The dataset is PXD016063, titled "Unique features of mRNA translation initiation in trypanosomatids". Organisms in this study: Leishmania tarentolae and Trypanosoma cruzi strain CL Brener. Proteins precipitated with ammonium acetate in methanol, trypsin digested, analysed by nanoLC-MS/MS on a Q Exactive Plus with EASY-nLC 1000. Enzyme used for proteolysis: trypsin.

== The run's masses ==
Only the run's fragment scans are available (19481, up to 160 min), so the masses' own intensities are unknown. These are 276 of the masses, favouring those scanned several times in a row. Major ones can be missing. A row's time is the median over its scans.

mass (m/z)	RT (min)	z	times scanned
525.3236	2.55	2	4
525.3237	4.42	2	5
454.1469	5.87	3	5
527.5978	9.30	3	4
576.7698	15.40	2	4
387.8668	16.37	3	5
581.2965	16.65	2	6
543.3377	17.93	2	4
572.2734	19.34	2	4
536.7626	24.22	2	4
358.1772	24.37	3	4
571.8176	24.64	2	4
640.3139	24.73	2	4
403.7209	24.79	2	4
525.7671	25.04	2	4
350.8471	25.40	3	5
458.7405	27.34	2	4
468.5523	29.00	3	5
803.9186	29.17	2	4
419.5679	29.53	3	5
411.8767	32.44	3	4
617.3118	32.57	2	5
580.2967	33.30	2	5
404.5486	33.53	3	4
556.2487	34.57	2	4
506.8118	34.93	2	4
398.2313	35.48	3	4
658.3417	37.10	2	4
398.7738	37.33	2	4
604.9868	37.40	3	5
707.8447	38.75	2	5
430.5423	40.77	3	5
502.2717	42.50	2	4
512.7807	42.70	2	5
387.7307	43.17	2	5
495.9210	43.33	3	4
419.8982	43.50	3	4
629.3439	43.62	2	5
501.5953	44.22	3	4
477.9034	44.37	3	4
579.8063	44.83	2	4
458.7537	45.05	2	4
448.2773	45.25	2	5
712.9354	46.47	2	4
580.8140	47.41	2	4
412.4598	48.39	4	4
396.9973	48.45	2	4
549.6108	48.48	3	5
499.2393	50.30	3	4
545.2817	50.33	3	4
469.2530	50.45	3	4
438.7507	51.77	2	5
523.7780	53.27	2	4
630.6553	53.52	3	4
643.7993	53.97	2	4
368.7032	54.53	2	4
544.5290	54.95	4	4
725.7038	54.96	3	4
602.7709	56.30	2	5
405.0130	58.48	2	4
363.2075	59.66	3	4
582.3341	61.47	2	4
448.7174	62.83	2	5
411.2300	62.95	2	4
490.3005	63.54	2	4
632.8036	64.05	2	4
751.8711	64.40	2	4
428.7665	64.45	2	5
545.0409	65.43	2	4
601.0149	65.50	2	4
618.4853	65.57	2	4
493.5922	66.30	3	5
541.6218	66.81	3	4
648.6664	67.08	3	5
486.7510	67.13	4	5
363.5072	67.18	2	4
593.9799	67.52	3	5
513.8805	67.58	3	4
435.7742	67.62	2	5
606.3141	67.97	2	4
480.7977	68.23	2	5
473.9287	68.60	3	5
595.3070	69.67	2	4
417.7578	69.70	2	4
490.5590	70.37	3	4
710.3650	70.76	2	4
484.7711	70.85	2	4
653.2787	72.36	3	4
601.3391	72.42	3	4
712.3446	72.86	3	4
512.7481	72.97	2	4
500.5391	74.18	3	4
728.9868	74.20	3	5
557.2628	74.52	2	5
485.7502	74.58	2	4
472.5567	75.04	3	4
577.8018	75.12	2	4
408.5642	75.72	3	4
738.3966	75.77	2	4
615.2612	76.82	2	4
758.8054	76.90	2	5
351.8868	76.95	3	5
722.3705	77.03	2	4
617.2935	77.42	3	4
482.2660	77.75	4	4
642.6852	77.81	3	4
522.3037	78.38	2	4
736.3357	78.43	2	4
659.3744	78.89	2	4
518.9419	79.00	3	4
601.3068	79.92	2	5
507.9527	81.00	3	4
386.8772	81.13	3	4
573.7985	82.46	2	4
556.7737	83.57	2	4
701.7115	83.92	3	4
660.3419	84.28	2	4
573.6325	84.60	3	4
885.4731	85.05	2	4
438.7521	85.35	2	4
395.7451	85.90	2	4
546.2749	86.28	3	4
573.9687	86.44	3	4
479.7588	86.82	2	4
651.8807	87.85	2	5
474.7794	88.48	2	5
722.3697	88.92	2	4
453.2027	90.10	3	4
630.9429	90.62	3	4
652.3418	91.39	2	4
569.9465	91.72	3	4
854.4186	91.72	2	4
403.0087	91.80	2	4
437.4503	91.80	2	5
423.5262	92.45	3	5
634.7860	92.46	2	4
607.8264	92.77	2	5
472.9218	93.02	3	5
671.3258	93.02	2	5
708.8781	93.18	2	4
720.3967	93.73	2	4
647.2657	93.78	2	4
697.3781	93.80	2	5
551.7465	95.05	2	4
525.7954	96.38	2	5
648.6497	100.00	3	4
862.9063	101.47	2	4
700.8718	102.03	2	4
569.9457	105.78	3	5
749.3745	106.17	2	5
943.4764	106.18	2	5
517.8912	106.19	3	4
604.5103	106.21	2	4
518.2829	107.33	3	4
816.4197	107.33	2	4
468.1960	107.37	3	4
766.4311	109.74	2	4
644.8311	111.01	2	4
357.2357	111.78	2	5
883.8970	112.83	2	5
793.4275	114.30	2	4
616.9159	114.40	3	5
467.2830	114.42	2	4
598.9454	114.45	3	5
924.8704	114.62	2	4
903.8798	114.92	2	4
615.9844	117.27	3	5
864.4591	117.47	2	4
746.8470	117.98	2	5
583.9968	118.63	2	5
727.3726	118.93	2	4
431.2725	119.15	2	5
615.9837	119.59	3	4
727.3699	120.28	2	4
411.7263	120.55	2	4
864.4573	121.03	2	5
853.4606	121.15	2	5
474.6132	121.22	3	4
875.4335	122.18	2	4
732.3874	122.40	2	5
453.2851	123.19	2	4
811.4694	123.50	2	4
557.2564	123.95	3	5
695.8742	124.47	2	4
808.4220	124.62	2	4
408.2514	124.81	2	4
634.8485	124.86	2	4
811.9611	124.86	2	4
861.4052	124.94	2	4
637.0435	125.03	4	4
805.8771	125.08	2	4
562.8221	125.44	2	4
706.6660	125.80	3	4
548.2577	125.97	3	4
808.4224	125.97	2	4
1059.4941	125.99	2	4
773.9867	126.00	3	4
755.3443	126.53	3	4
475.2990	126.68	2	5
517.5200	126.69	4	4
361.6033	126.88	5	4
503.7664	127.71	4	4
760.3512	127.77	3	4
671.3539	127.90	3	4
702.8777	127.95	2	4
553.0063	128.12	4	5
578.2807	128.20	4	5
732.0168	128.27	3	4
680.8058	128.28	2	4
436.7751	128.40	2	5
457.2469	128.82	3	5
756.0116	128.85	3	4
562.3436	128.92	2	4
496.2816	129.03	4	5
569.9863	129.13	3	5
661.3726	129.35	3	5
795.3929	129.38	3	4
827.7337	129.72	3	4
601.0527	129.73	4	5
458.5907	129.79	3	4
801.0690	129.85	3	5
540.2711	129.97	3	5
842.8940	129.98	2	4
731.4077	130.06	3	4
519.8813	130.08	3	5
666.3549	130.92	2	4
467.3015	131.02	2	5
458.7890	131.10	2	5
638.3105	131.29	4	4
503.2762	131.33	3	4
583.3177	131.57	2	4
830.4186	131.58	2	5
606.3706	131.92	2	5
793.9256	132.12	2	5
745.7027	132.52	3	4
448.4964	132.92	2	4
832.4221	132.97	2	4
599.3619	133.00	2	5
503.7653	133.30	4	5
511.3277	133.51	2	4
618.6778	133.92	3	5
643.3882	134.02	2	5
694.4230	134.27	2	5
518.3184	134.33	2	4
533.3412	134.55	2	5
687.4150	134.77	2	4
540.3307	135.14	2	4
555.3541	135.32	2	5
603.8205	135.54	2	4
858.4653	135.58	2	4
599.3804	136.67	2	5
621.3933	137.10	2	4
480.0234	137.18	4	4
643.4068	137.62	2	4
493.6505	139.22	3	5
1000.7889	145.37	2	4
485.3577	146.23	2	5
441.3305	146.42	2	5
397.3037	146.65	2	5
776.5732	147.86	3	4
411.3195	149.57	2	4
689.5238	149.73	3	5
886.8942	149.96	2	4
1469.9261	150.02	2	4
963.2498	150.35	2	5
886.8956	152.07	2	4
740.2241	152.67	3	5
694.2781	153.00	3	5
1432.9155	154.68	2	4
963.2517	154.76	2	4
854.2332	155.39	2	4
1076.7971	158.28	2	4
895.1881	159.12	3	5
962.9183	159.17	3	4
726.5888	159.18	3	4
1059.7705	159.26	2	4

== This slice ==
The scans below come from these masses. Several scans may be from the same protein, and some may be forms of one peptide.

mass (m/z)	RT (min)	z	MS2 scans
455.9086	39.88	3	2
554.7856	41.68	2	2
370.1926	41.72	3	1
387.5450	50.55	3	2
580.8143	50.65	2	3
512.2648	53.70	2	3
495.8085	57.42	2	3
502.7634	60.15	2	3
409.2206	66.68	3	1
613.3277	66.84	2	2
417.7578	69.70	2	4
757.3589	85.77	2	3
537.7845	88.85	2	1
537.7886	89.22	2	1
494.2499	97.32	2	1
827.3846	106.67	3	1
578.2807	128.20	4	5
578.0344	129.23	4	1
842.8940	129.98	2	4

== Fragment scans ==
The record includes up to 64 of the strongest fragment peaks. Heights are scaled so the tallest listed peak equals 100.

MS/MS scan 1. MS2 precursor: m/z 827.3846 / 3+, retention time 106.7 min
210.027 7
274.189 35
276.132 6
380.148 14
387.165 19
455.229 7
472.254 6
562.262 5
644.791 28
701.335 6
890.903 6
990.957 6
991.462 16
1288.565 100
Peptide call: SGNQITVTDYIPC[Carbamidomethyl]THESTSDVR (0.90)
Assigned peaks:
210.027 7 unknown
274.189 35 y2
276.132 6 unknown
380.148 14 internal TDY
387.165 19 b4
455.229 7 unknown
472.254 6 unknown
562.262 5 unknown
644.791 28 y11^2
701.335 6 y12^2
890.903 6 y15^2
990.957 6 y17^2
991.462 16 unknown
1288.565 100 y11

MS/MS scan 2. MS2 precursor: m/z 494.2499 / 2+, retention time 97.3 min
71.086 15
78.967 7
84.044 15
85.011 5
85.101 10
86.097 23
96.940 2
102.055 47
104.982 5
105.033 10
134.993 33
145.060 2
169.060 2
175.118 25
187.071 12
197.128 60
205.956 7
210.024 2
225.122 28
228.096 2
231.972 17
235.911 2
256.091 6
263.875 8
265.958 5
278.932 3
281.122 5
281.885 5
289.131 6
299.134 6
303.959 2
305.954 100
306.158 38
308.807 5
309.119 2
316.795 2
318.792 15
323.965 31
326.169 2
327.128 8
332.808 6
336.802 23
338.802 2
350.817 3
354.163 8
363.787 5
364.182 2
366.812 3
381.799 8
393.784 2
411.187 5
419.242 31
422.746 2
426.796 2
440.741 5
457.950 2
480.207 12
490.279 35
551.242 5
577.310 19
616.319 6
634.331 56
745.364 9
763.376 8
Peptide call: [Gln->pyro-Glu]-QLEGSAIMR (0.99)
Assigned peaks:
71.086 15 unknown
78.967 7 unknown
84.044 15 a1
85.011 5 unknown
85.101 10 unknown
86.097 23 immonium L/I
96.940 2 unknown
102.055 47 immonium E
104.982 5 unknown
105.033 10 unknown
134.993 33 unknown
145.060 2 internal GS
169.060 2 internal EG-H2O
175.118 25 y1
187.071 12 internal EG
197.128 60 a2
205.956 7 unknown
210.024 2 unknown
225.122 28 b2
228.096 2 unknown
231.972 17 unknown
235.911 2 unknown
256.091 6 unknown
263.875 8 unknown
265.958 5 unknown
278.932 3 unknown
281.122 5 unknown
281.885 5 unknown
289.131 6 y2-NH3
299.134 6 unknown
303.959 2 unknown
305.954 100 unknown
306.158 38 y2
308.807 5 unknown
309.119 2 unknown
316.795 2 unknown
318.792 15 unknown
323.965 31 unknown
326.169 2 a3
327.128 8 unknown
332.808 6 unknown
336.802 23 unknown
338.802 2 unknown
350.817 3 unknown
354.163 8 b3
363.787 5 unknown
364.182 2 unknown
366.812 3 unknown
381.799 8 unknown
393.784 2 unknown
411.187 5 b4
419.242 31 y3
422.746 2 unknown
426.796 2 unknown
440.741 5 unknown
457.950 2 unknown
480.207 12 b5-H2O
490.279 35 y4
551.242 5 b6-H2O
577.310 19 y5
616.319 6 y6-H2O
634.331 56 y6
745.364 9 y7-H2O
763.376 8 y7

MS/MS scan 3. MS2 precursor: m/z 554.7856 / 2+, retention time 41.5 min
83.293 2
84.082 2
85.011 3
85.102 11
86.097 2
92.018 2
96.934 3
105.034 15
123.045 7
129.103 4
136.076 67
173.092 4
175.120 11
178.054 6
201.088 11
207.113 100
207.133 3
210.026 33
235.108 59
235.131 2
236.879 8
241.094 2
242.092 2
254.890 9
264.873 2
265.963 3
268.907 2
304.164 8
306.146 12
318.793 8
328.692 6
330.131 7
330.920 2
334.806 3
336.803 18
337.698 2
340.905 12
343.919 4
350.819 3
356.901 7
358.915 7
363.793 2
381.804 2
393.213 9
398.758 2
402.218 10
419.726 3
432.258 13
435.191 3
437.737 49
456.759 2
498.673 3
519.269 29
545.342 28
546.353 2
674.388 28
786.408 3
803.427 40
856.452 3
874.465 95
Peptide call: AYAEELKER (0.99)
Assigned peaks:
83.293 2 unknown
84.082 2 immonium K-NH3
85.011 3 unknown
85.102 11 unknown
86.097 2 immonium L/I
92.018 2 unknown
96.934 3 unknown
105.034 15 unknown
123.045 7 unknown
129.103 4 unknown
136.076 67 immonium Y
173.092 4 internal AE-CO
175.120 11 y1
178.054 6 unknown
201.088 11 internal AE
207.113 100 a2
207.133 3 unknown
210.026 33 unknown
235.108 59 b2
235.131 2 unknown
236.879 8 unknown
241.094 2 unknown
242.092 2 unknown
254.890 9 unknown
264.873 2 unknown
265.963 3 unknown
268.907 2 unknown
304.164 8 y2
306.146 12 b3
318.793 8 unknown
328.692 6 y5-H2O^2
330.131 7 internal AEE
330.920 2 unknown
334.806 3 unknown
336.803 18 unknown
337.698 2 y5^2
340.905 12 unknown
343.919 4 unknown
350.819 3 unknown
356.901 7 unknown
358.915 7 unknown
363.793 2 unknown
381.804 2 unknown
393.213 9 y6-H2O^2
398.758 2 unknown
402.218 10 y6^2
419.726 3 unknown
432.258 13 y3
435.191 3 b4
437.737 49 y7^2
456.759 2 unknown
498.673 3 unknown
519.269 29 y8^2
545.342 28 y4
546.353 2 unknown
674.388 28 y5
786.408 3 y6-NH3
803.427 40 y6
856.452 3 y7-H2O
874.465 95 y7

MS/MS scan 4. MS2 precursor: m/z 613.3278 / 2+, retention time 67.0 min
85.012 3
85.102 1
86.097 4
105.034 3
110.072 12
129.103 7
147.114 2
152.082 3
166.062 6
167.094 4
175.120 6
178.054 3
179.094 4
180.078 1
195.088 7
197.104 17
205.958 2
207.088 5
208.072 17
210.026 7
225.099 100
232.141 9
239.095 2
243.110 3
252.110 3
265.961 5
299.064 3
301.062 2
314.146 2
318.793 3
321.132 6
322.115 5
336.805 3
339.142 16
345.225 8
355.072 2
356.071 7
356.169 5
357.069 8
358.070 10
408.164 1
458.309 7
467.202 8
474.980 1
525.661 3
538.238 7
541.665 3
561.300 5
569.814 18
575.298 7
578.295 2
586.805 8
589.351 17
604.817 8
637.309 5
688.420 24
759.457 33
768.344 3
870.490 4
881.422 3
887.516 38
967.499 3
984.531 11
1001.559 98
Peptide call: SHNQAVMLLGR (0.99)
Assigned peaks:
85.012 3 unknown
85.102 1 unknown
86.097 4 immonium L/I
105.034 3 unknown
110.072 12 immonium H
129.103 7 unknown
147.114 2 unknown
152.082 3 unknown
166.062 6 unknown
167.094 4 unknown
175.120 6 y1
178.054 3 unknown
179.094 4 unknown
180.078 1 unknown
195.088 7 unknown
197.104 17 a2
205.958 2 unknown
207.088 5 b2-H2O
208.072 17 unknown
210.026 7 unknown
225.099 100 b2
232.141 9 y2
239.095 2 unknown
243.110 3 internal NQ
252.110 3 internal HN
265.961 5 unknown
299.064 3 unknown
301.062 2 unknown
314.146 2 internal NQA
318.793 3 unknown
321.132 6 b3-H2O
322.115 5 b3-NH3
336.805 3 unknown
339.142 16 b3
345.225 8 y3
355.072 2 unknown
356.071 7 unknown
356.169 5 unknown
357.069 8 unknown
358.070 10 unknown
408.164 1 unknown
458.309 7 y4
467.202 8 b4
474.980 1 unknown
525.661 3 unknown
538.238 7 b5
541.665 3 unknown
561.300 5 y10-NH3^2
569.814 18 y10^2
575.298 7 unknown
578.295 2 unknown
586.805 8 unknown
589.351 17 y5
604.817 8 prec-NH3^2
637.309 5 b6
688.420 24 y6
759.457 33 y7
768.344 3 b7
870.490 4 y8-NH3
881.422 3 unknown
887.516 38 y8
967.499 3 unknown
984.531 11 y9-NH3
1001.559 98 y9

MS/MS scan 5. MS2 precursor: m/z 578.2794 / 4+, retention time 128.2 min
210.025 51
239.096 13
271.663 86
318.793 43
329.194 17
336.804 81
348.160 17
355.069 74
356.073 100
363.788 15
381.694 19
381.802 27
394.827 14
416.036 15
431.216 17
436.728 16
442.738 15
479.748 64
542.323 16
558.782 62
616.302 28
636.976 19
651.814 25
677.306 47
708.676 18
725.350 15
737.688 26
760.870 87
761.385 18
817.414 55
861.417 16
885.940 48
Peptide call: VSSEHHIAFADASPFGN[Deamidated]GRPGR (0.98)
Assigned peaks:
210.025 51 unknown
239.096 13 unknown
271.663 86 y5^2
318.793 43 unknown
329.194 17 y3
336.804 81 unknown
348.160 17 unknown
355.069 74 unknown
356.073 100 unknown
363.788 15 unknown
381.694 19 unknown
381.802 27 unknown
394.827 14 unknown
416.036 15 unknown
431.216 17 b8^2
436.728 16 unknown
442.738 15 unknown
479.748 64 y9^2
542.323 16 y5
558.782 62 y11^2
616.302 28 y12^2
636.976 19 unknown
651.814 25 y13^2
677.306 47 b6
708.676 18 y20^3
725.350 15 b14^2
737.688 26 y21^3
760.870 87 y15^2
761.385 18 unknown
817.414 55 y16^2
861.417 16 b8
885.940 48 y17^2

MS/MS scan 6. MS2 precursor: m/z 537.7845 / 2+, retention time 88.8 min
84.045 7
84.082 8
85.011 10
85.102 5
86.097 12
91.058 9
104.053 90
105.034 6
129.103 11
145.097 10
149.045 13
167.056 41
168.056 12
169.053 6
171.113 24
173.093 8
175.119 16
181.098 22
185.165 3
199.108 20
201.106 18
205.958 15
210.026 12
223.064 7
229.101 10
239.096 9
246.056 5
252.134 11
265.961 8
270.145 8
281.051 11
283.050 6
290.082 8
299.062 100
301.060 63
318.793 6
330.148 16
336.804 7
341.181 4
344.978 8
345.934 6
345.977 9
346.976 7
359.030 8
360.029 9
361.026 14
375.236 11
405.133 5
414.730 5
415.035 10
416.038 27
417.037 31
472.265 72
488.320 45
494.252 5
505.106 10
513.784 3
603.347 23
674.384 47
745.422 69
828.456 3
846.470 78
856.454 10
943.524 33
Peptide call: MPTAADLSIR (0.99)
Assigned peaks:
84.045 7 unknown
84.082 8 unknown
85.011 10 unknown
85.102 5 unknown
86.097 12 immonium L/I
91.058 9 unknown
104.053 90 immonium M
105.034 6 unknown
129.103 11 unknown
145.097 10 internal TA-CO
149.045 13 unknown
167.056 41 unknown
168.056 12 unknown
169.053 6 unknown
171.113 24 internal PT-CO
173.093 8 internal TA
175.119 16 y1
181.098 22 internal PT-H2O
185.165 3 unknown
199.108 20 internal PT
201.106 18 a2
205.958 15 unknown
210.026 12 unknown
223.064 7 unknown
229.101 10 b2
239.096 9 unknown
246.056 5 unknown
252.134 11 internal PTA-H2O
265.961 8 unknown
270.145 8 internal PTA
281.051 11 unknown
283.050 6 unknown
290.082 8 unknown
299.062 100 unknown
301.060 63 unknown
318.793 6 unknown
330.148 16 b3
336.804 7 unknown
341.181 4 internal PTAA
344.978 8 unknown
345.934 6 unknown
345.977 9 unknown
346.976 7 unknown
359.030 8 unknown
360.029 9 unknown
361.026 14 unknown
375.236 11 y3
405.133 5 unknown
414.730 5 y8-H2O^2
415.035 10 unknown
416.038 27 unknown
417.037 31 unknown
472.265 72 y9^2
488.320 45 y4
494.252 5 unknown
505.106 10 unknown
513.784 3 unknown
603.347 23 y5
674.384 47 y6
745.422 69 y7
828.456 3 y8-H2O
846.470 78 y8
856.454 10 unknown
943.524 33 y9

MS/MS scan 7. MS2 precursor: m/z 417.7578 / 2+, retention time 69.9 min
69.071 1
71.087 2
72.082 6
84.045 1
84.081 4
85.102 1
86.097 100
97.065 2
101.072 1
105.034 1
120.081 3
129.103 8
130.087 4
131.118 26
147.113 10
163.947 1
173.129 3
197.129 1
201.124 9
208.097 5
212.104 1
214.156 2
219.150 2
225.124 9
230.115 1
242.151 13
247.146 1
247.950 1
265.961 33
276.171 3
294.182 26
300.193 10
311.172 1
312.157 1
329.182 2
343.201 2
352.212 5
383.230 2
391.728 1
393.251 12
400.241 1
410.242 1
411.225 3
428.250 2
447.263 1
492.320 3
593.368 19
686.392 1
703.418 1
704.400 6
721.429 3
Peptide call: LQTVVFK (0.99)
Assigned peaks:
69.071 1 unknown
71.087 2 unknown
72.082 6 immonium V
84.045 1 immonium Q-NH3
84.081 4 immonium K-NH3
85.102 1 unknown
86.097 100 immonium L/I
97.065 2 unknown
101.072 1 immonium Q
105.034 1 unknown
120.081 3 immonium F
129.103 8 y1-H2O
130.087 4 y1-NH3
131.118 26 unknown
147.113 10 y1
163.947 1 unknown
173.129 3 internal TV-CO
197.129 1 unknown
201.124 9 internal TV
208.097 5 unknown
212.104 1 internal QT-H2O
214.156 2 a2
219.150 2 internal VF-CO
225.124 9 b2-NH3
230.115 1 internal QT
242.151 13 b2
247.146 1 internal VF
247.950 1 unknown
265.961 33 unknown
276.171 3 y2-H2O
294.182 26 y2
300.193 10 internal TVV
311.172 1 internal QTV-H2O
312.157 1 unknown
329.182 2 internal QTV
343.201 2 b3
352.212 5 y6-H2O^2
383.230 2 unknown
391.728 1 unknown
393.251 12 y3
400.241 1 unknown
410.242 1 unknown
411.225 3 unknown
428.250 2 internal QTVV
447.263 1 internal TVVF
492.320 3 y4
593.368 19 y5
686.392 1 unknown
703.418 1 y6-H2O
704.400 6 y6-NH3
721.429 3 y6

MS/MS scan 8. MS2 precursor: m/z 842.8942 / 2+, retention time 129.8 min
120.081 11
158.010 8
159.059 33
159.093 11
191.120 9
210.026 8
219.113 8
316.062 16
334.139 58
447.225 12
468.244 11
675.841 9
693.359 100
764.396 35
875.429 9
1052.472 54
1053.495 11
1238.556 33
Peptide call: AFDLWC[Carbamidomethyl]QAPGASFSK (0.99)
Assigned peaks:
120.081 11 immonium F
158.010 8 unknown
159.059 33 unknown
159.093 11 immonium W
191.120 9 a2
210.026 8 unknown
219.113 8 b2
316.062 16 unknown
334.139 58 b3
447.225 12 b4
468.244 11 y4
675.841 9 unknown
693.359 100 y7
764.396 35 y8
875.429 9 y9-NH3
1052.472 54 y10
1053.495 11 unknown
1238.556 33 y11

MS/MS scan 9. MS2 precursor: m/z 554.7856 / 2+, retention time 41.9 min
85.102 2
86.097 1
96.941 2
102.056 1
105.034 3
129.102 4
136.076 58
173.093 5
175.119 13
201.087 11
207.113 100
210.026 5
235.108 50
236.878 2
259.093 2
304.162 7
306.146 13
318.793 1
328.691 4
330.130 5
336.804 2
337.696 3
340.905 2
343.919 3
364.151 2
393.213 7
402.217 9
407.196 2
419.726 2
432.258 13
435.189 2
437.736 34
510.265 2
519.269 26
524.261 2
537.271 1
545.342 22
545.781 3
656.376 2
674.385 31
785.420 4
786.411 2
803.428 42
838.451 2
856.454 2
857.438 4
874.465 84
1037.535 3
The same precursor as scan 3 and at about the same time. The peaks in common include that scan's y4, y5, y5^2, y6, y6^2, y7, y7^2 and y8^2.
Peptide call: AYAEELKER (0.99)
Assigned peaks:
85.102 2 unknown
86.097 1 immonium L/I
96.941 2 unknown
102.056 1 immonium E
105.034 3 unknown
129.102 4 unknown
136.076 58 immonium Y
173.093 5 internal AE-CO
175.119 13 y1
201.087 11 internal AE
207.113 100 a2
210.026 5 unknown
235.108 50 b2
236.878 2 unknown
259.093 2 internal EE
304.162 7 y2
306.146 13 b3
318.793 1 unknown
328.691 4 y5-H2O^2
330.130 5 internal AEE
336.804 2 unknown
337.696 3 y5^2
340.905 2 unknown
343.919 3 unknown
364.151 2 internal YAE
393.213 7 y6-H2O^2
402.217 9 y6^2
407.196 2 a4
419.726 2 unknown
432.258 13 y3
435.189 2 b4
437.736 34 y7^2
510.265 2 y8-H2O^2
519.269 26 y8^2
524.261 2 unknown
537.271 1 unknown
545.342 22 y4
545.781 3 prec-H2O^2
656.376 2 y5-H2O
674.385 31 y5
785.420 4 y6-H2O
786.411 2 unknown
803.428 42 y6
838.451 2 unknown
856.454 2 y7-H2O
857.438 4 y7-NH3
874.465 84 y7
1037.535 3 y8

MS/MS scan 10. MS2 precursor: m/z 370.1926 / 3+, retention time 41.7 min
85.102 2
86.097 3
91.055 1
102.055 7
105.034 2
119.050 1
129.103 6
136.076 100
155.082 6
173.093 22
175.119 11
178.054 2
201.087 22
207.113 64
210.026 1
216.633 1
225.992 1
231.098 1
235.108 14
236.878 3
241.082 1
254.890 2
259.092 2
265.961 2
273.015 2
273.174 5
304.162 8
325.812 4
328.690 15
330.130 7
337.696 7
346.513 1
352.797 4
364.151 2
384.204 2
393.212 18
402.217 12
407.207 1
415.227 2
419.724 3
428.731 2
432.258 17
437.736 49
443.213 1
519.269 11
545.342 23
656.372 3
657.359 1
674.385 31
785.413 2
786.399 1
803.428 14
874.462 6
The same neutral mass as scan 3, at another charge and at about the same time. The peaks in common include scan 3's y4, y5, y5^2, y6, y6^2, y7, y7^2 and y8^2.
Peptide call: AYAEELKER (0.99)
Assigned peaks:
85.102 2 unknown
86.097 3 immonium L/I
91.055 1 unknown
102.055 7 immonium E
105.034 2 unknown
119.050 1 unknown
129.103 6 unknown
136.076 100 immonium Y
155.082 6 unknown
173.093 22 internal AE-CO
175.119 11 y1
178.054 2 unknown
201.087 22 internal AE
207.113 64 a2
210.026 1 unknown
216.633 1 y3^2
225.992 1 unknown
231.098 1 internal EE-CO
235.108 14 b2
236.878 3 unknown
241.082 1 internal EE-H2O
254.890 2 unknown
259.092 2 internal EE
265.961 2 unknown
273.015 2 unknown
273.174 5 y4^2
304.162 8 y2
325.812 4 unknown
328.690 15 y5-H2O^2
330.130 7 internal AEE
337.696 7 y5^2
346.513 1 y8^3
352.797 4 unknown
364.151 2 internal YAE
384.204 2 unknown
393.212 18 y6-H2O^2
402.217 12 y6^2
407.207 1 unknown
415.227 2 y3-NH3
419.724 3 unknown
428.731 2 y7-H2O^2
432.258 17 y3
437.736 49 y7^2
443.213 1 internal AEEL
519.269 11 y8^2
545.342 23 y4
656.372 3 y5-H2O
657.359 1 y5-NH3
674.385 31 y5
785.413 2 y6-H2O
786.399 1 y6-NH3
803.428 14 y6
874.462 6 y7

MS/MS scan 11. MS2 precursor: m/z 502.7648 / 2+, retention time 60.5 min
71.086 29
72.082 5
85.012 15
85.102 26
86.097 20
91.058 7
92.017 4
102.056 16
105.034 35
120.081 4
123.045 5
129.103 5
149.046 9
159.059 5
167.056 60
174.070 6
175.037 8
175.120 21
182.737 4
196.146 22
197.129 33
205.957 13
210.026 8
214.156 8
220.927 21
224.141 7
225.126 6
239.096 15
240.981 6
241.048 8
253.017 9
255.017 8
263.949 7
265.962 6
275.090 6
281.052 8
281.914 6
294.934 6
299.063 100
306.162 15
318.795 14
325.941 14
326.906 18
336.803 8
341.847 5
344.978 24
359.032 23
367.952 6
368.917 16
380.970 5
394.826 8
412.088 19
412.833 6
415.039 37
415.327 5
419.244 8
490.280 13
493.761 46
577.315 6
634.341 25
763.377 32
Compared with scan 2, this peptide measures about 17.03 Da heavier. The peaks in common include scan 2's y1, y2, y3, y4, y5, y6 and y7.
Peptide call: QLEGSAIMR (0.99)
Assigned peaks:
71.086 29 unknown
72.082 5 unknown
85.012 15 unknown
85.102 26 unknown
86.097 20 immonium L/I
91.058 7 unknown
92.017 4 unknown
102.056 16 immonium E
105.034 35 unknown
120.081 4 unknown
123.045 5 unknown
129.103 5 unknown
149.046 9 unknown
159.059 5 unknown
167.056 60 unknown
174.070 6 unknown
175.037 8 unknown
175.120 21 y1
182.737 4 unknown
196.146 22 unknown
197.129 33 unknown
205.957 13 unknown
210.026 8 unknown
214.156 8 a2
220.927 21 unknown
224.141 7 b2-H2O
225.126 6 b2-NH3
239.096 15 unknown
240.981 6 unknown
241.048 8 unknown
253.017 9 unknown
255.017 8 unknown
263.949 7 unknown
265.962 6 unknown
275.090 6 unknown
281.052 8 unknown
281.914 6 unknown
294.934 6 unknown
299.063 100 unknown
306.162 15 y2
318.795 14 unknown
325.941 14 unknown
326.906 18 unknown
336.803 8 unknown
341.847 5 unknown
344.978 24 unknown
359.032 23 unknown
367.952 6 unknown
368.917 16 unknown
380.970 5 unknown
394.826 8 unknown
412.088 19 unknown
412.833 6 unknown
415.039 37 unknown
415.327 5 unknown
419.244 8 y3
490.280 13 y4
493.761 46 prec-H2O^2
577.315 6 y5
634.341 25 y6
763.377 32 y7

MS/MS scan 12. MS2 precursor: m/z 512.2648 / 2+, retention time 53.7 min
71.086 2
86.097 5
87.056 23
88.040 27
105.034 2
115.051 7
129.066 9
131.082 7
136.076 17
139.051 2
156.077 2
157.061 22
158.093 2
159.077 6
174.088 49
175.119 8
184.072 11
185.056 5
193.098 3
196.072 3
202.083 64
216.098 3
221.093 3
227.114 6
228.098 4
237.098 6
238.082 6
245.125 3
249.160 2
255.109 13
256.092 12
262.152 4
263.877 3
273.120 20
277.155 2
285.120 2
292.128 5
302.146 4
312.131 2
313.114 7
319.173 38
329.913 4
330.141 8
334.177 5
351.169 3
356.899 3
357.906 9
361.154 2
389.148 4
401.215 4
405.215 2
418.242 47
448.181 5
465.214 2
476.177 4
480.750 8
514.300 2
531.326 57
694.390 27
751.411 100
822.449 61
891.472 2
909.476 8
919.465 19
Peptide call: NSAGYLVGSR (0.99)
Assigned peaks:
71.086 2 unknown
86.097 5 immonium L/I
87.056 23 a1
88.040 27 unknown
105.034 2 unknown
115.051 7 unknown
129.066 9 internal AG
131.082 7 internal SA-CO
136.076 17 immonium Y
139.051 2 unknown
156.077 2 unknown
157.061 22 unknown
158.093 2 y1-NH3
159.077 6 internal SA
174.088 49 a2
175.119 8 y1
184.072 11 b2-H2O
185.056 5 b2-NH3
193.098 3 internal GY-CO
196.072 3 unknown
202.083 64 b2
216.098 3 internal SAG
221.093 3 internal GY
227.114 6 unknown
228.098 4 unknown
237.098 6 unknown
238.082 6 unknown
245.125 3 a3
249.160 2 internal YL-CO
255.109 13 b3-H2O
256.092 12 b3-NH3
262.152 4 y2
263.877 3 unknown
273.120 20 b3
277.155 2 internal YL
285.120 2 unknown
292.128 5 internal AGY
302.146 4 y3-NH3
312.131 2 b4-H2O
313.114 7 b4-NH3
319.173 38 y3
329.913 4 unknown
330.141 8 b4
334.177 5 internal GYL
351.169 3 unknown
356.899 3 unknown
357.906 9 unknown
361.154 2 unknown
389.148 4 unknown
401.215 4 y4-NH3
405.215 2 internal AGYL
418.242 47 y4
448.181 5 unknown
465.214 2 unknown
476.177 4 b5-NH3
480.750 8 unknown
514.300 2 y5-NH3
531.326 57 y5
694.390 27 y6
751.411 100 y7
822.449 61 y8
891.472 2 y9-H2O
909.476 8 y9
919.465 19 unknown

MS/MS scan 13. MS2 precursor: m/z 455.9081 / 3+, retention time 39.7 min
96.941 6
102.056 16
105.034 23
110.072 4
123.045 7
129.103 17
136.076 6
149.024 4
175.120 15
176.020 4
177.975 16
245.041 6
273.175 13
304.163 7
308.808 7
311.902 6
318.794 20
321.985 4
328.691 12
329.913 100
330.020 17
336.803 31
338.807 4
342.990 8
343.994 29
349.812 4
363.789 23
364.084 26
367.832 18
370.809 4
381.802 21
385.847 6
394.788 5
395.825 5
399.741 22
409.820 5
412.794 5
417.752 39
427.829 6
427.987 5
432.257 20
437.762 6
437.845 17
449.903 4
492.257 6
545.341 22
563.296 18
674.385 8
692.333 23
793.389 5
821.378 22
Compared with scan 3, this peptide measures about 257.15 Da heavier. Recurring here: that scan's y1, y2, y3, y4 and y5. Moved by the same mass: that scan's b2 to 492.257 (b4 here), b3 to 563.296 (b5 here), b4 to 692.333 (b6 here).
Peptide call: TRAYAEELKER (0.99)
Assigned peaks:
96.941 6 unknown
102.056 16 immonium E
105.034 23 unknown
110.072 4 unknown
123.045 7 unknown
129.103 17 unknown
136.076 6 immonium Y
149.024 4 unknown
175.120 15 y1
176.020 4 unknown
177.975 16 unknown
245.041 6 unknown
273.175 13 y4^2
304.163 7 y2
308.808 7 unknown
311.902 6 unknown
318.794 20 unknown
321.985 4 unknown
328.691 12 y5-H2O^2
329.913 100 unknown
330.020 17 unknown
336.803 31 unknown
338.807 4 unknown
342.990 8 unknown
343.994 29 unknown
349.812 4 unknown
363.789 23 unknown
364.084 26 unknown
367.832 18 unknown
370.809 4 unknown
381.802 21 unknown
385.847 6 unknown
394.788 5 unknown
395.825 5 unknown
399.741 22 unknown
409.820 5 unknown
412.794 5 unknown
417.752 39 unknown
427.829 6 unknown
427.987 5 unknown
432.257 20 y3
437.762 6 unknown
437.845 17 unknown
449.903 4 prec-H2O^3
492.257 6 b4
545.341 22 y4
563.296 18 b5
674.385 8 y5
692.333 23 b6
793.389 5 a7
821.378 22 b7

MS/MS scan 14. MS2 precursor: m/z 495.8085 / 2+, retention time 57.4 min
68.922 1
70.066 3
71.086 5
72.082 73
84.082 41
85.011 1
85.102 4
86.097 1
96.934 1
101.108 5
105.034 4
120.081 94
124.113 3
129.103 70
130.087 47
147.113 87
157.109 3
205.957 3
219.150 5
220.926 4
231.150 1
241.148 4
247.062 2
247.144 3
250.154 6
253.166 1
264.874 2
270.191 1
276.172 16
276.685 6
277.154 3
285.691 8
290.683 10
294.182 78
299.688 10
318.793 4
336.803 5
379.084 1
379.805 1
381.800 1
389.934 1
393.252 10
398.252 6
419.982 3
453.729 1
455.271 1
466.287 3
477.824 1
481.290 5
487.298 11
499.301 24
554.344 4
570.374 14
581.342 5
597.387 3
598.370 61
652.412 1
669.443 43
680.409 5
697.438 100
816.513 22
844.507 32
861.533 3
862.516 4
Against scan 7, the neutral mass is about 156.10 Da heavier. Shared peaks include that scan's y1, y2 and y3. Moved by the same mass: that scan's b2 to 398.252 (b3 here), b3 to 499.301 (b4 here).
Peptide call: RLQTVVFK (0.99)
Assigned peaks:
68.922 1 unknown
70.066 3 unknown
71.086 5 unknown
72.082 73 immonium V
84.082 41 immonium K-NH3
85.011 1 unknown
85.102 4 unknown
86.097 1 immonium L/I
96.934 1 unknown
101.108 5 immonium K
105.034 4 unknown
120.081 94 immonium F
124.113 3 unknown
129.103 70 y1-H2O
130.087 47 y1-NH3
147.113 87 y1
157.109 3 unknown
205.957 3 unknown
219.150 5 internal VF-CO
220.926 4 unknown
231.150 1 unknown
241.148 4 b4-H2O^2
247.062 2 unknown
247.144 3 internal VF
250.154 6 b4^2
253.166 1 b2-NH3
264.874 2 unknown
270.191 1 b2
276.172 16 y2-H2O
276.685 6 unknown
277.154 3 y2-NH3
285.691 8 unknown
290.683 10 b5-H2O^2
294.182 78 y2
299.688 10 b5^2
318.793 4 unknown
336.803 5 unknown
379.084 1 unknown
379.805 1 unknown
381.800 1 unknown
389.934 1 unknown
393.252 10 y3
398.252 6 b3
419.982 3 unknown
453.729 1 unknown
455.271 1 unknown
466.287 3 unknown
477.824 1 unknown
481.290 5 b4-H2O
487.298 11 prec-NH3^2
499.301 24 b4
554.344 4 unknown
570.374 14 a5
581.342 5 b5-NH3
597.387 3 unknown
598.370 61 b5
652.412 1 unknown
669.443 43 a6
680.409 5 b6-NH3
697.438 100 b6
816.513 22 a7
844.507 32 b7
861.533 3 unknown
862.516 4 unknown

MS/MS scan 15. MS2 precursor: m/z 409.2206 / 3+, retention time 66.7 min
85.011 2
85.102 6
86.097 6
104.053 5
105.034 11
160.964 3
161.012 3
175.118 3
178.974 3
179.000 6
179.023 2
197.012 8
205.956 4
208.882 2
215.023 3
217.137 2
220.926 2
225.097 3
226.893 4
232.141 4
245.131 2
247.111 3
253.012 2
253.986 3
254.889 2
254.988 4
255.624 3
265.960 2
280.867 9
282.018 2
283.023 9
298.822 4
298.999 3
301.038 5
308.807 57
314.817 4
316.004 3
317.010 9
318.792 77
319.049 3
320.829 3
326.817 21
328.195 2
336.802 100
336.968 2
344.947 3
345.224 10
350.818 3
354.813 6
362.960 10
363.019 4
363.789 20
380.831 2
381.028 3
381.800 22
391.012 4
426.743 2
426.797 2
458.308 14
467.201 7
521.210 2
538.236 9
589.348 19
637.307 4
Same neutral mass as scan 4, in a different charge state and at about the same time. Recurring here: that scan's b4, b5, b6, y1, y2, y3, y4 and y5.
Peptide call: SHNQAVMLLGR (0.99)
Assigned peaks:
85.011 2 unknown
85.102 6 unknown
86.097 6 immonium L/I
104.053 5 immonium M
105.034 11 unknown
160.964 3 unknown
161.012 3 unknown
175.118 3 y1
178.974 3 unknown
179.000 6 unknown
179.023 2 unknown
197.012 8 unknown
205.956 4 unknown
208.882 2 unknown
215.023 3 unknown
217.137 2 unknown
220.926 2 unknown
225.097 3 b2
226.893 4 unknown
232.141 4 y2
245.131 2 unknown
247.111 3 unknown
253.012 2 unknown
253.986 3 unknown
254.889 2 unknown
254.988 4 unknown
255.624 3 unknown
265.960 2 unknown
280.867 9 unknown
282.018 2 unknown
283.023 9 unknown
298.822 4 unknown
298.999 3 unknown
301.038 5 unknown
308.807 57 unknown
314.817 4 unknown
316.004 3 unknown
317.010 9 unknown
318.792 77 unknown
319.049 3 unknown
320.829 3 unknown
326.817 21 unknown
328.195 2 y3-NH3
336.802 100 unknown
336.968 2 unknown
344.947 3 unknown
345.224 10 y3
350.818 3 unknown
354.813 6 unknown
362.960 10 unknown
363.019 4 unknown
363.789 20 unknown
380.831 2 unknown
381.028 3 unknown
381.800 22 unknown
391.012 4 unknown
426.743 2 unknown
426.797 2 unknown
458.308 14 y4
467.201 7 b4
521.210 2 b5-NH3
538.236 9 b5
589.348 19 y5
637.307 4 b6

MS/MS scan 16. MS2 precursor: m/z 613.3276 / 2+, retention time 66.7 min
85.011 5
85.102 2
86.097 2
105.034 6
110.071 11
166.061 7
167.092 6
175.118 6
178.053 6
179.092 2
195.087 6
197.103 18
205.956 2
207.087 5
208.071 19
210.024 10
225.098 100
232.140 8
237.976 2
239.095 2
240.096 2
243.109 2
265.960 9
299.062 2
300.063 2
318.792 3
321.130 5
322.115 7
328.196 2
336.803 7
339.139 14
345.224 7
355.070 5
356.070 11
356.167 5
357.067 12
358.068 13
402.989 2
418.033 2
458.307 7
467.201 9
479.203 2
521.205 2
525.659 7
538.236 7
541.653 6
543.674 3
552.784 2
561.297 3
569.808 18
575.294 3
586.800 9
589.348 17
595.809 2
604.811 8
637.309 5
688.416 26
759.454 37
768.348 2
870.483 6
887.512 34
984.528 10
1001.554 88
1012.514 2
Same precursor as scan 4 and at about the same time. Shared peaks include that scan's y3, y4, y5, y6, y7, y8, y9 and y10^2.
Peptide call: SHNQAVMLLGR (0.99)
Assigned peaks:
85.011 5 unknown
85.102 2 unknown
86.097 2 immonium L/I
105.034 6 unknown
110.071 11 immonium H
166.061 7 unknown
167.092 6 unknown
175.118 6 y1
178.053 6 unknown
179.092 2 unknown
195.087 6 unknown
197.103 18 a2
205.956 2 unknown
207.087 5 b2-H2O
208.071 19 unknown
210.024 10 unknown
225.098 100 b2
232.140 8 y2
237.976 2 unknown
239.095 2 unknown
240.096 2 unknown
243.109 2 internal NQ
265.960 9 unknown
299.062 2 unknown
300.063 2 unknown
318.792 3 unknown
321.130 5 b3-H2O
322.115 7 b3-NH3
328.196 2 y3-NH3
336.803 7 unknown
339.139 14 b3
345.224 7 y3
355.070 5 unknown
356.070 11 unknown
356.167 5 unknown
357.067 12 unknown
358.068 13 unknown
402.989 2 unknown
418.033 2 unknown
458.307 7 y4
467.201 9 b4
479.203 2 unknown
521.205 2 b5-NH3
525.659 7 unknown
538.236 7 b5
541.653 6 unknown
543.674 3 unknown
552.784 2 unknown
561.297 3 y10-NH3^2
569.808 18 y10^2
575.294 3 unknown
586.800 9 unknown
589.348 17 y5
595.809 2 unknown
604.811 8 prec-NH3^2
637.309 5 b6
688.416 26 y6
759.454 37 y7
768.348 2 b7
870.483 6 y8-NH3
887.512 34 y8
984.528 10 y9-NH3
1001.554 88 y9
1012.514 2 unknown

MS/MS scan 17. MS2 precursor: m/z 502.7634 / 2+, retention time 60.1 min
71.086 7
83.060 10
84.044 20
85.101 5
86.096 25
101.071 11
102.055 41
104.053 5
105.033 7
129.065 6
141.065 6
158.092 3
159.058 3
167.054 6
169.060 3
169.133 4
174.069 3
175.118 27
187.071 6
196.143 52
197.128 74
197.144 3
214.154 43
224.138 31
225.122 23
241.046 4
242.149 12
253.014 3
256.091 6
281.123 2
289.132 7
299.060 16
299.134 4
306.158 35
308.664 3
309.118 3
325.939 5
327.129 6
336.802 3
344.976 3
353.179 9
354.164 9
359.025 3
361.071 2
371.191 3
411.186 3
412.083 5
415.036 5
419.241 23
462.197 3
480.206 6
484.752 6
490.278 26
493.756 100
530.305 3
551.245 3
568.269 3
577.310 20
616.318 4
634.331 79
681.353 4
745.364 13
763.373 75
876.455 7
The same precursor as scan 11 and at about the same time. The peaks in common include that scan's y1, y2, y3, y4, y5, y6 and y7.
Peptide call: QLEGSAIMR (0.99)
Assigned peaks:
71.086 7 unknown
83.060 10 unknown
84.044 20 immonium E-H2O
85.101 5 unknown
86.096 25 immonium L/I
101.071 11 a1
102.055 41 immonium E
104.053 5 immonium M
105.033 7 unknown
129.065 6 unknown
141.065 6 unknown
158.092 3 y1-NH3
159.058 3 unknown
167.054 6 unknown
169.060 3 internal EG-H2O
169.133 4 unknown
174.069 3 unknown
175.118 27 y1
187.071 6 internal EG
196.143 52 unknown
197.128 74 unknown
197.144 3 unknown
214.154 43 a2
224.138 31 b2-H2O
225.122 23 b2-NH3
241.046 4 unknown
242.149 12 b2
253.014 3 unknown
256.091 6 unknown
281.123 2 unknown
289.132 7 y2-NH3
299.060 16 unknown
299.134 4 unknown
306.158 35 y2
308.664 3 y6-H2O^2
309.118 3 unknown
325.939 5 unknown
327.129 6 unknown
336.802 3 unknown
344.976 3 unknown
353.179 9 b3-H2O
354.164 9 b3-NH3
359.025 3 unknown
361.071 2 unknown
371.191 3 b3
411.186 3 b4-NH3
412.083 5 unknown
415.036 5 unknown
419.241 23 y3
462.197 3 unknown
480.206 6 unknown
484.752 6 unknown
490.278 26 y4
493.756 100 prec-H2O^2
530.305 3 unknown
551.245 3 unknown
568.269 3 b6-H2O
577.310 20 y5
616.318 4 y6-H2O
634.331 79 y6
681.353 4 b7-H2O
745.364 13 y7-H2O
763.373 75 y7
876.455 7 y8

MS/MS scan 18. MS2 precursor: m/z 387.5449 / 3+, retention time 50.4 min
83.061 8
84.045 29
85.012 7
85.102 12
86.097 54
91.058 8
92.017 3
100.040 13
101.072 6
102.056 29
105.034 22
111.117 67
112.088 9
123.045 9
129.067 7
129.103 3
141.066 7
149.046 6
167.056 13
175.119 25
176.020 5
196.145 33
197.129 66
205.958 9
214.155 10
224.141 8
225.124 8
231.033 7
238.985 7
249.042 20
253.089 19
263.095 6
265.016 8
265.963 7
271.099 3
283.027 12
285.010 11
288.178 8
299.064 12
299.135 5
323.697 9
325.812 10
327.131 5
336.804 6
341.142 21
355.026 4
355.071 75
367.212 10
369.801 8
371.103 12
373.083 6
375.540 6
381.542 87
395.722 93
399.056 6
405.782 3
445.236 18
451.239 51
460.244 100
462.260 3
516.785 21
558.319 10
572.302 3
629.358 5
Peptide call: QLEGSAIMRR (0.99)
Assigned peaks:
83.061 8 unknown
84.045 29 immonium E-H2O
85.012 7 unknown
85.102 12 unknown
86.097 54 immonium L/I
91.058 8 unknown
92.017 3 unknown
100.040 13 unknown
101.072 6 a1
102.056 29 immonium E
105.034 22 unknown
111.117 67 unknown
112.088 9 immonium R-NH3
123.045 9 unknown
129.067 7 unknown
129.103 3 unknown
141.066 7 unknown
149.046 6 unknown
167.056 13 unknown
175.119 25 y1
176.020 5 unknown
196.145 33 unknown
197.129 66 unknown
205.958 9 unknown
214.155 10 a2
224.141 8 b2-H2O
225.124 8 b2-NH3
231.033 7 unknown
238.985 7 unknown
249.042 20 unknown
253.089 19 unknown
263.095 6 unknown
265.016 8 unknown
265.963 7 unknown
271.099 3 unknown
283.027 12 unknown
285.010 11 unknown
288.178 8 y4^2
299.064 12 unknown
299.135 5 unknown
323.697 9 y5^2
325.812 10 unknown
327.131 5 unknown
336.804 6 unknown
341.142 21 unknown
355.026 4 unknown
355.071 75 unknown
367.212 10 y6^2
369.801 8 unknown
371.103 12 unknown
373.083 6 unknown
375.540 6 unknown
381.542 87 prec-H2O^3
395.722 93 y7^2
399.056 6 unknown
405.782 3 unknown
445.236 18 y3-NH3
451.239 51 y8-H2O^2
460.244 100 y8^2
462.260 3 y3
516.785 21 y9^2
558.319 10 y4-NH3
572.302 3 unknown
629.358 5 y5-NH3

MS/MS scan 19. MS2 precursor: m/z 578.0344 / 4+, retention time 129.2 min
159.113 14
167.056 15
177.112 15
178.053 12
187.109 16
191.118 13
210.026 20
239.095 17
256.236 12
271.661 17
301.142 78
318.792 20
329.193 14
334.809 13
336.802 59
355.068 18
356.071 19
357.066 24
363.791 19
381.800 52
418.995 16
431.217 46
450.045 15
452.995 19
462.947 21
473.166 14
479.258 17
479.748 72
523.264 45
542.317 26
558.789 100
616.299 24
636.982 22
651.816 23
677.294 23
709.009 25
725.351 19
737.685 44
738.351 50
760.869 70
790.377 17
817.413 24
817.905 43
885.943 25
Compared with scan 5, this peptide measures about 0.98 Da lighter. Shared peaks include that scan's b6, b8^2, b14^2, y3, y5 and y5^2. Moved by the same mass, divided by the ion's charge: that scan's y9^2 to 479.258.
Peptide call: VSSEHHIAFADASPFGNGRPGR (0.90)
Assigned peaks:
159.113 14 a2
167.056 15 unknown
177.112 15 unknown
178.053 12 unknown
187.109 16 b2
191.118 13 unknown
210.026 20 unknown
239.095 17 unknown
256.236 12 unknown
271.661 17 y5^2
301.142 78 unknown
318.792 20 unknown
329.193 14 y3
334.809 13 unknown
336.802 59 unknown
355.068 18 unknown
356.071 19 unknown
357.066 24 unknown
363.791 19 unknown
381.800 52 unknown
418.995 16 unknown
431.217 46 b8^2
450.045 15 unknown
452.995 19 unknown
462.947 21 unknown
473.166 14 unknown
479.258 17 y9^2
479.748 72 unknown
523.264 45 unknown
542.317 26 y5
558.789 100 unknown
616.299 24 unknown
636.982 22 unknown
651.816 23 unknown
677.294 23 b6
709.009 25 unknown
725.351 19 b14^2
737.685 44 unknown
738.351 50 unknown
760.869 70 unknown
790.377 17 b7
817.413 24 unknown
817.905 43 unknown
885.943 25 unknown

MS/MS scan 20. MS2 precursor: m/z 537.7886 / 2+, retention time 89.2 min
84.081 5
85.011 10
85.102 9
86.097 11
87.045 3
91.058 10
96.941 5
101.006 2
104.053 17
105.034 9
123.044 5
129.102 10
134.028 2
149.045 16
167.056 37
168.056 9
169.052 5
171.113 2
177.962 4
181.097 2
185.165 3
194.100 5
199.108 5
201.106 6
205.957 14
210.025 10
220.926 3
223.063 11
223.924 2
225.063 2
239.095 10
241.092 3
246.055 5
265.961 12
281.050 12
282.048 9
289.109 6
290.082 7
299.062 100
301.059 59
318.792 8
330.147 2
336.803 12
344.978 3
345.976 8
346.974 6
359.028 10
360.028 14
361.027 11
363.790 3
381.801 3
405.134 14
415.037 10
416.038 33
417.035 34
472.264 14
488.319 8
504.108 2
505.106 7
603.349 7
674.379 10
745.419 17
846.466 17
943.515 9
Same precursor as scan 6 and at about the same time. The peaks in common include scan 6's b3, y4, y5, y6, y7, y8, y9 and y9^2.
Peptide call: MPTAADLSIR (0.85)
Assigned peaks:
84.081 5 unknown
85.011 10 unknown
85.102 9 unknown
86.097 11 immonium L/I
87.045 3 unknown
91.058 10 unknown
96.941 5 unknown
101.006 2 unknown
104.053 17 immonium M
105.034 9 unknown
123.044 5 unknown
129.102 10 unknown
134.028 2 unknown
149.045 16 unknown
167.056 37 unknown
168.056 9 unknown
169.052 5 unknown
171.113 2 unknown
177.962 4 unknown
181.097 2 unknown
185.165 3 unknown
194.100 5 unknown
199.108 5 unknown
201.106 6 a2
205.957 14 unknown
210.025 10 unknown
220.926 3 unknown
223.063 11 unknown
223.924 2 unknown
225.063 2 unknown
239.095 10 unknown
241.092 3 unknown
246.055 5 unknown
265.961 12 unknown
281.050 12 unknown
282.048 9 unknown
289.109 6 unknown
290.082 7 unknown
299.062 100 unknown
301.059 59 unknown
318.792 8 unknown
330.147 2 b3
336.803 12 unknown
344.978 3 unknown
345.976 8 unknown
346.974 6 unknown
359.028 10 unknown
360.028 14 unknown
361.027 11 unknown
363.790 3 unknown
381.801 3 unknown
405.134 14 unknown
415.037 10 unknown
416.038 33 unknown
417.035 34 unknown
472.264 14 y9^2
488.319 8 y4
504.108 2 unknown
505.106 7 unknown
603.349 7 y5
674.379 10 y6
745.419 17 y7
846.466 17 y8
943.515 9 y9

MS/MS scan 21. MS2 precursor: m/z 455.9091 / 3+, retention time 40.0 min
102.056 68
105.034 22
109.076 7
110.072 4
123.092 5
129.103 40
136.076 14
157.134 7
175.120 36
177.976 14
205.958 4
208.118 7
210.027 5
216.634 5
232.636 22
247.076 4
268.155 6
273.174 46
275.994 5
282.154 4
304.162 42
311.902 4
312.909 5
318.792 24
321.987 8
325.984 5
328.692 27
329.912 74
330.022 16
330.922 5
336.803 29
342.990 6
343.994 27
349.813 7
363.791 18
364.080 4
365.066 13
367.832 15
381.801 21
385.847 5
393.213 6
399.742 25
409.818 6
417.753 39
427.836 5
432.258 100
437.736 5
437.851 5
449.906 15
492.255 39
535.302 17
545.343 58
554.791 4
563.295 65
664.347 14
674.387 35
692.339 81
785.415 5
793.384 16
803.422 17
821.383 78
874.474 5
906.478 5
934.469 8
Same precursor as scan 13 and at about the same time. The peaks in common include scan 13's b6, b7, y1, y2, y3, y4, y4^2 and y5.
Peptide call: TRAYAEELKER (0.99)
Assigned peaks:
102.056 68 immonium E
105.034 22 unknown
109.076 7 unknown
110.072 4 unknown
123.092 5 unknown
129.103 40 unknown
136.076 14 immonium Y
157.134 7 unknown
175.120 36 y1
177.976 14 unknown
205.958 4 unknown
208.118 7 y3-NH3^2
210.027 5 unknown
216.634 5 y3^2
232.636 22 unknown
247.076 4 unknown
268.155 6 unknown
273.174 46 y4^2
275.994 5 unknown
282.154 4 b5^2
304.162 42 y2
311.902 4 unknown
312.909 5 unknown
318.792 24 unknown
321.987 8 unknown
325.984 5 unknown
328.692 27 y5-H2O^2
329.912 74 unknown
330.022 16 unknown
330.922 5 unknown
336.803 29 unknown
342.990 6 unknown
343.994 27 unknown
349.813 7 unknown
363.791 18 unknown
364.080 4 unknown
365.066 13 unknown
367.832 15 unknown
381.801 21 unknown
385.847 5 unknown
393.213 6 y6-H2O^2
399.742 25 unknown
409.818 6 unknown
417.753 39 unknown
427.836 5 unknown
432.258 100 y3
437.736 5 y7^2
437.851 5 unknown
449.906 15 prec-H2O^3
492.255 39 b4
535.302 17 a5
545.343 58 y4
554.791 4 y9^2
563.295 65 b5
664.347 14 a6
674.387 35 y5
692.339 81 b6
785.415 5 y6-H2O
793.384 16 a7
803.422 17 y6
821.383 78 b7
874.474 5 y7
906.478 5 a8
934.469 8 b8

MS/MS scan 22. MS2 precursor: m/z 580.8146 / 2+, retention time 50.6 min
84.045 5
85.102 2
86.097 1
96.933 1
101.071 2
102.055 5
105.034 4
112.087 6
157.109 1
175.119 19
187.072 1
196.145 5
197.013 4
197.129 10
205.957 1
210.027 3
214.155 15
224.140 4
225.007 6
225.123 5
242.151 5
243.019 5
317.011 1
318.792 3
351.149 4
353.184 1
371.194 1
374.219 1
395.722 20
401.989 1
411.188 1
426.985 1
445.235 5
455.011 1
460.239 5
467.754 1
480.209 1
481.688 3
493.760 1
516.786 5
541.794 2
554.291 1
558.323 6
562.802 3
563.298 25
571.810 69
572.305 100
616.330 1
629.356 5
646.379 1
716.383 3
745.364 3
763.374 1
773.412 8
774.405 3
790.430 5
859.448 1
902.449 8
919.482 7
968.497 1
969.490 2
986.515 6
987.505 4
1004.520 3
Same neutral mass as scan 18, at another charge and at about the same time. The peaks in common include scan 18's y1, y7^2, y8^2 and y9^2.
Peptide call: QLEGSAIMRR (0.98)
Assigned peaks:
84.045 5 immonium E-H2O
85.102 2 unknown
86.097 1 immonium L/I
96.933 1 unknown
101.071 2 a1
102.055 5 immonium E
105.034 4 unknown
112.087 6 immonium R-NH3
157.109 1 y1-H2O
175.119 19 y1
187.072 1 internal EG
196.145 5 unknown
197.013 4 unknown
197.129 10 unknown
205.957 1 unknown
210.027 3 unknown
214.155 15 a2
224.140 4 b2-H2O
225.007 6 unknown
225.123 5 b2-NH3
242.151 5 b2
243.019 5 unknown
317.011 1 unknown
318.792 3 unknown
351.149 4 unknown
353.184 1 b3-H2O
371.194 1 b3
374.219 1 unknown
395.722 20 y7^2
401.989 1 unknown
411.188 1 b4-NH3
426.985 1 unknown
445.235 5 y3-NH3
455.011 1 unknown
460.239 5 y8^2
467.754 1 unknown
480.209 1 unknown
481.688 3 unknown
493.760 1 b9^2
516.786 5 y9^2
541.794 2 unknown
554.291 1 unknown
558.323 6 y4-NH3
562.802 3 unknown
563.298 25 unknown
571.810 69 prec-H2O^2
572.305 100 prec-NH3^2
616.330 1 unknown
629.356 5 y5-NH3
646.379 1 y5
716.383 3 y6-NH3
745.364 3 unknown
763.374 1 unknown
773.412 8 y7-NH3
774.405 3 unknown
790.430 5 y7
859.448 1 unknown
902.449 8 y8-NH3
919.482 7 y8
968.497 1 b9-H2O
969.490 2 b9-NH3
986.515 6 b9
987.505 4 unknown
1004.520 3 unknown

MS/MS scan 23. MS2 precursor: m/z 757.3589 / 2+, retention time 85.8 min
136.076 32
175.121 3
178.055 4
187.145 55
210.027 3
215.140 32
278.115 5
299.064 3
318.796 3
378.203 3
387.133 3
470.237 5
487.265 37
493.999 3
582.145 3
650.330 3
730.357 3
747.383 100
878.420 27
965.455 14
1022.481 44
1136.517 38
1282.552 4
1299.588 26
Peptide call: TLYNGSMPYPTNR (0.99)
Assigned peaks:
136.076 32 immonium Y
175.121 3 y1
178.055 4 unknown
187.145 55 a2
210.027 3 unknown
215.140 32 b2
278.115 5 internal YN
299.064 3 unknown
318.796 3 unknown
378.203 3 b3
387.133 3 unknown
470.237 5 y4-NH3
487.265 37 y4
493.999 3 unknown
582.145 3 unknown
650.330 3 y5
730.357 3 y6-NH3
747.383 100 y6
878.420 27 y7
965.455 14 y8
1022.481 44 y9
1136.517 38 y10
1282.552 4 y11-NH3
1299.588 26 y11

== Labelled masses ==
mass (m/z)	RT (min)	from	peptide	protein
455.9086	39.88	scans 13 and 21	TRAYAEELKER	JAB1/MPN/MOV34 metalloenzyme domain-containing protein (Q4DQZ2)
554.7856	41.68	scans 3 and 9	AYAEELKER	JAB1/MPN/MOV34 metalloenzyme domain-containing protein (Q4DQZ2)
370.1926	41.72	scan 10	AYAEELKER	JAB1/MPN/MOV34 metalloenzyme domain-containing protein (Q4DQZ2)
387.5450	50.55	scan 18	QLEGSAIMRR	Small ribosomal subunit protein uS4 (Q4DSJ7)
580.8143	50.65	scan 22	QLEGSAIMRR	Small ribosomal subunit protein uS4 (Q4DSJ7)
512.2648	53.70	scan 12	NSAGYLVGSR	JAB1/MPN/MOV34 metalloenzyme domain-containing protein (Q4DQZ2)
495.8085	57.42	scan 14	RLQTVVFK	Small ribosomal subunit protein uS4 (Q4DSJ7)
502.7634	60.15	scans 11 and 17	QLEGSAIMR	Small ribosomal subunit protein uS4 (Q4DSJ7)
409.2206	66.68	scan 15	SHNQAVMLLGR	JAB1/MPN/MOV34 metalloenzyme domain-containing protein (Q4DQZ2)
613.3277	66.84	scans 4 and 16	SHNQAVMLLGR	JAB1/MPN/MOV34 metalloenzyme domain-containing protein (Q4DQZ2)
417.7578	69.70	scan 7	LQTVVFK	Small ribosomal subunit protein uS4 (Q4DSJ7)
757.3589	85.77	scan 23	TLYNGSMPYPTNR	JAB1/MPN/MOV34 metalloenzyme domain-containing protein (Q4DQZ2)
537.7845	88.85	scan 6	MPTAADLSIR	JAB1/MPN/MOV34 metalloenzyme domain-containing protein (Q4DQZ2)
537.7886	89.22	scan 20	MPTAADLSIR	JAB1/MPN/MOV34 metalloenzyme domain-containing protein (Q4DQZ2)
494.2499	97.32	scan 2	[Gln->pyro-Glu]-QLEGSAIMR	Small ribosomal subunit protein uS4 (Q4DSJ7)
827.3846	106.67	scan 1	SGNQITVTDYIPC[Carbamidomethyl]THESTSDVR	JAB1/MPN/MOV34 metalloenzyme domain-containing protein (Q4DQZ2)
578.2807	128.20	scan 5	VSSEHHIAFADASPFGN[Deamidated]GRPGR	Small ribosomal subunit protein uS4 (Q4DSJ7)
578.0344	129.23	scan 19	VSSEHHIAFADASPFGNGRPGR	Small ribosomal subunit protein uS4 (Q4DSJ7)
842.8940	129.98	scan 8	AFDLWC[Carbamidomethyl]QAPGASFSK	JAB1/MPN/MOV34 metalloenzyme domain-containing protein (Q4DQZ2)

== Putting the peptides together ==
- Scans 1, 3, 4, 6, 8, 9, 10, 12, 13, 15, 16, 20, 21 and 23: 8 peptides of JAB1/MPN/MOV34 metalloenzyme domain-containing protein (Tc00.1047053510089.200, Q4DQZ2, Trypanosoma cruzi). These scans cover residues 27-69, 98-112, 115-135 and 180-192 of its 345 residues.
- Scans 2, 5, 7, 11, 14, 17, 18, 19 and 22: 5 peptides of Small ribosomal subunit protein uS4 (Tc00.1047053508543.30, Q4DSJ7, Trypanosoma cruzi). These scans cover residues 69-78, 107-114 and 149-170 of its 190 residues.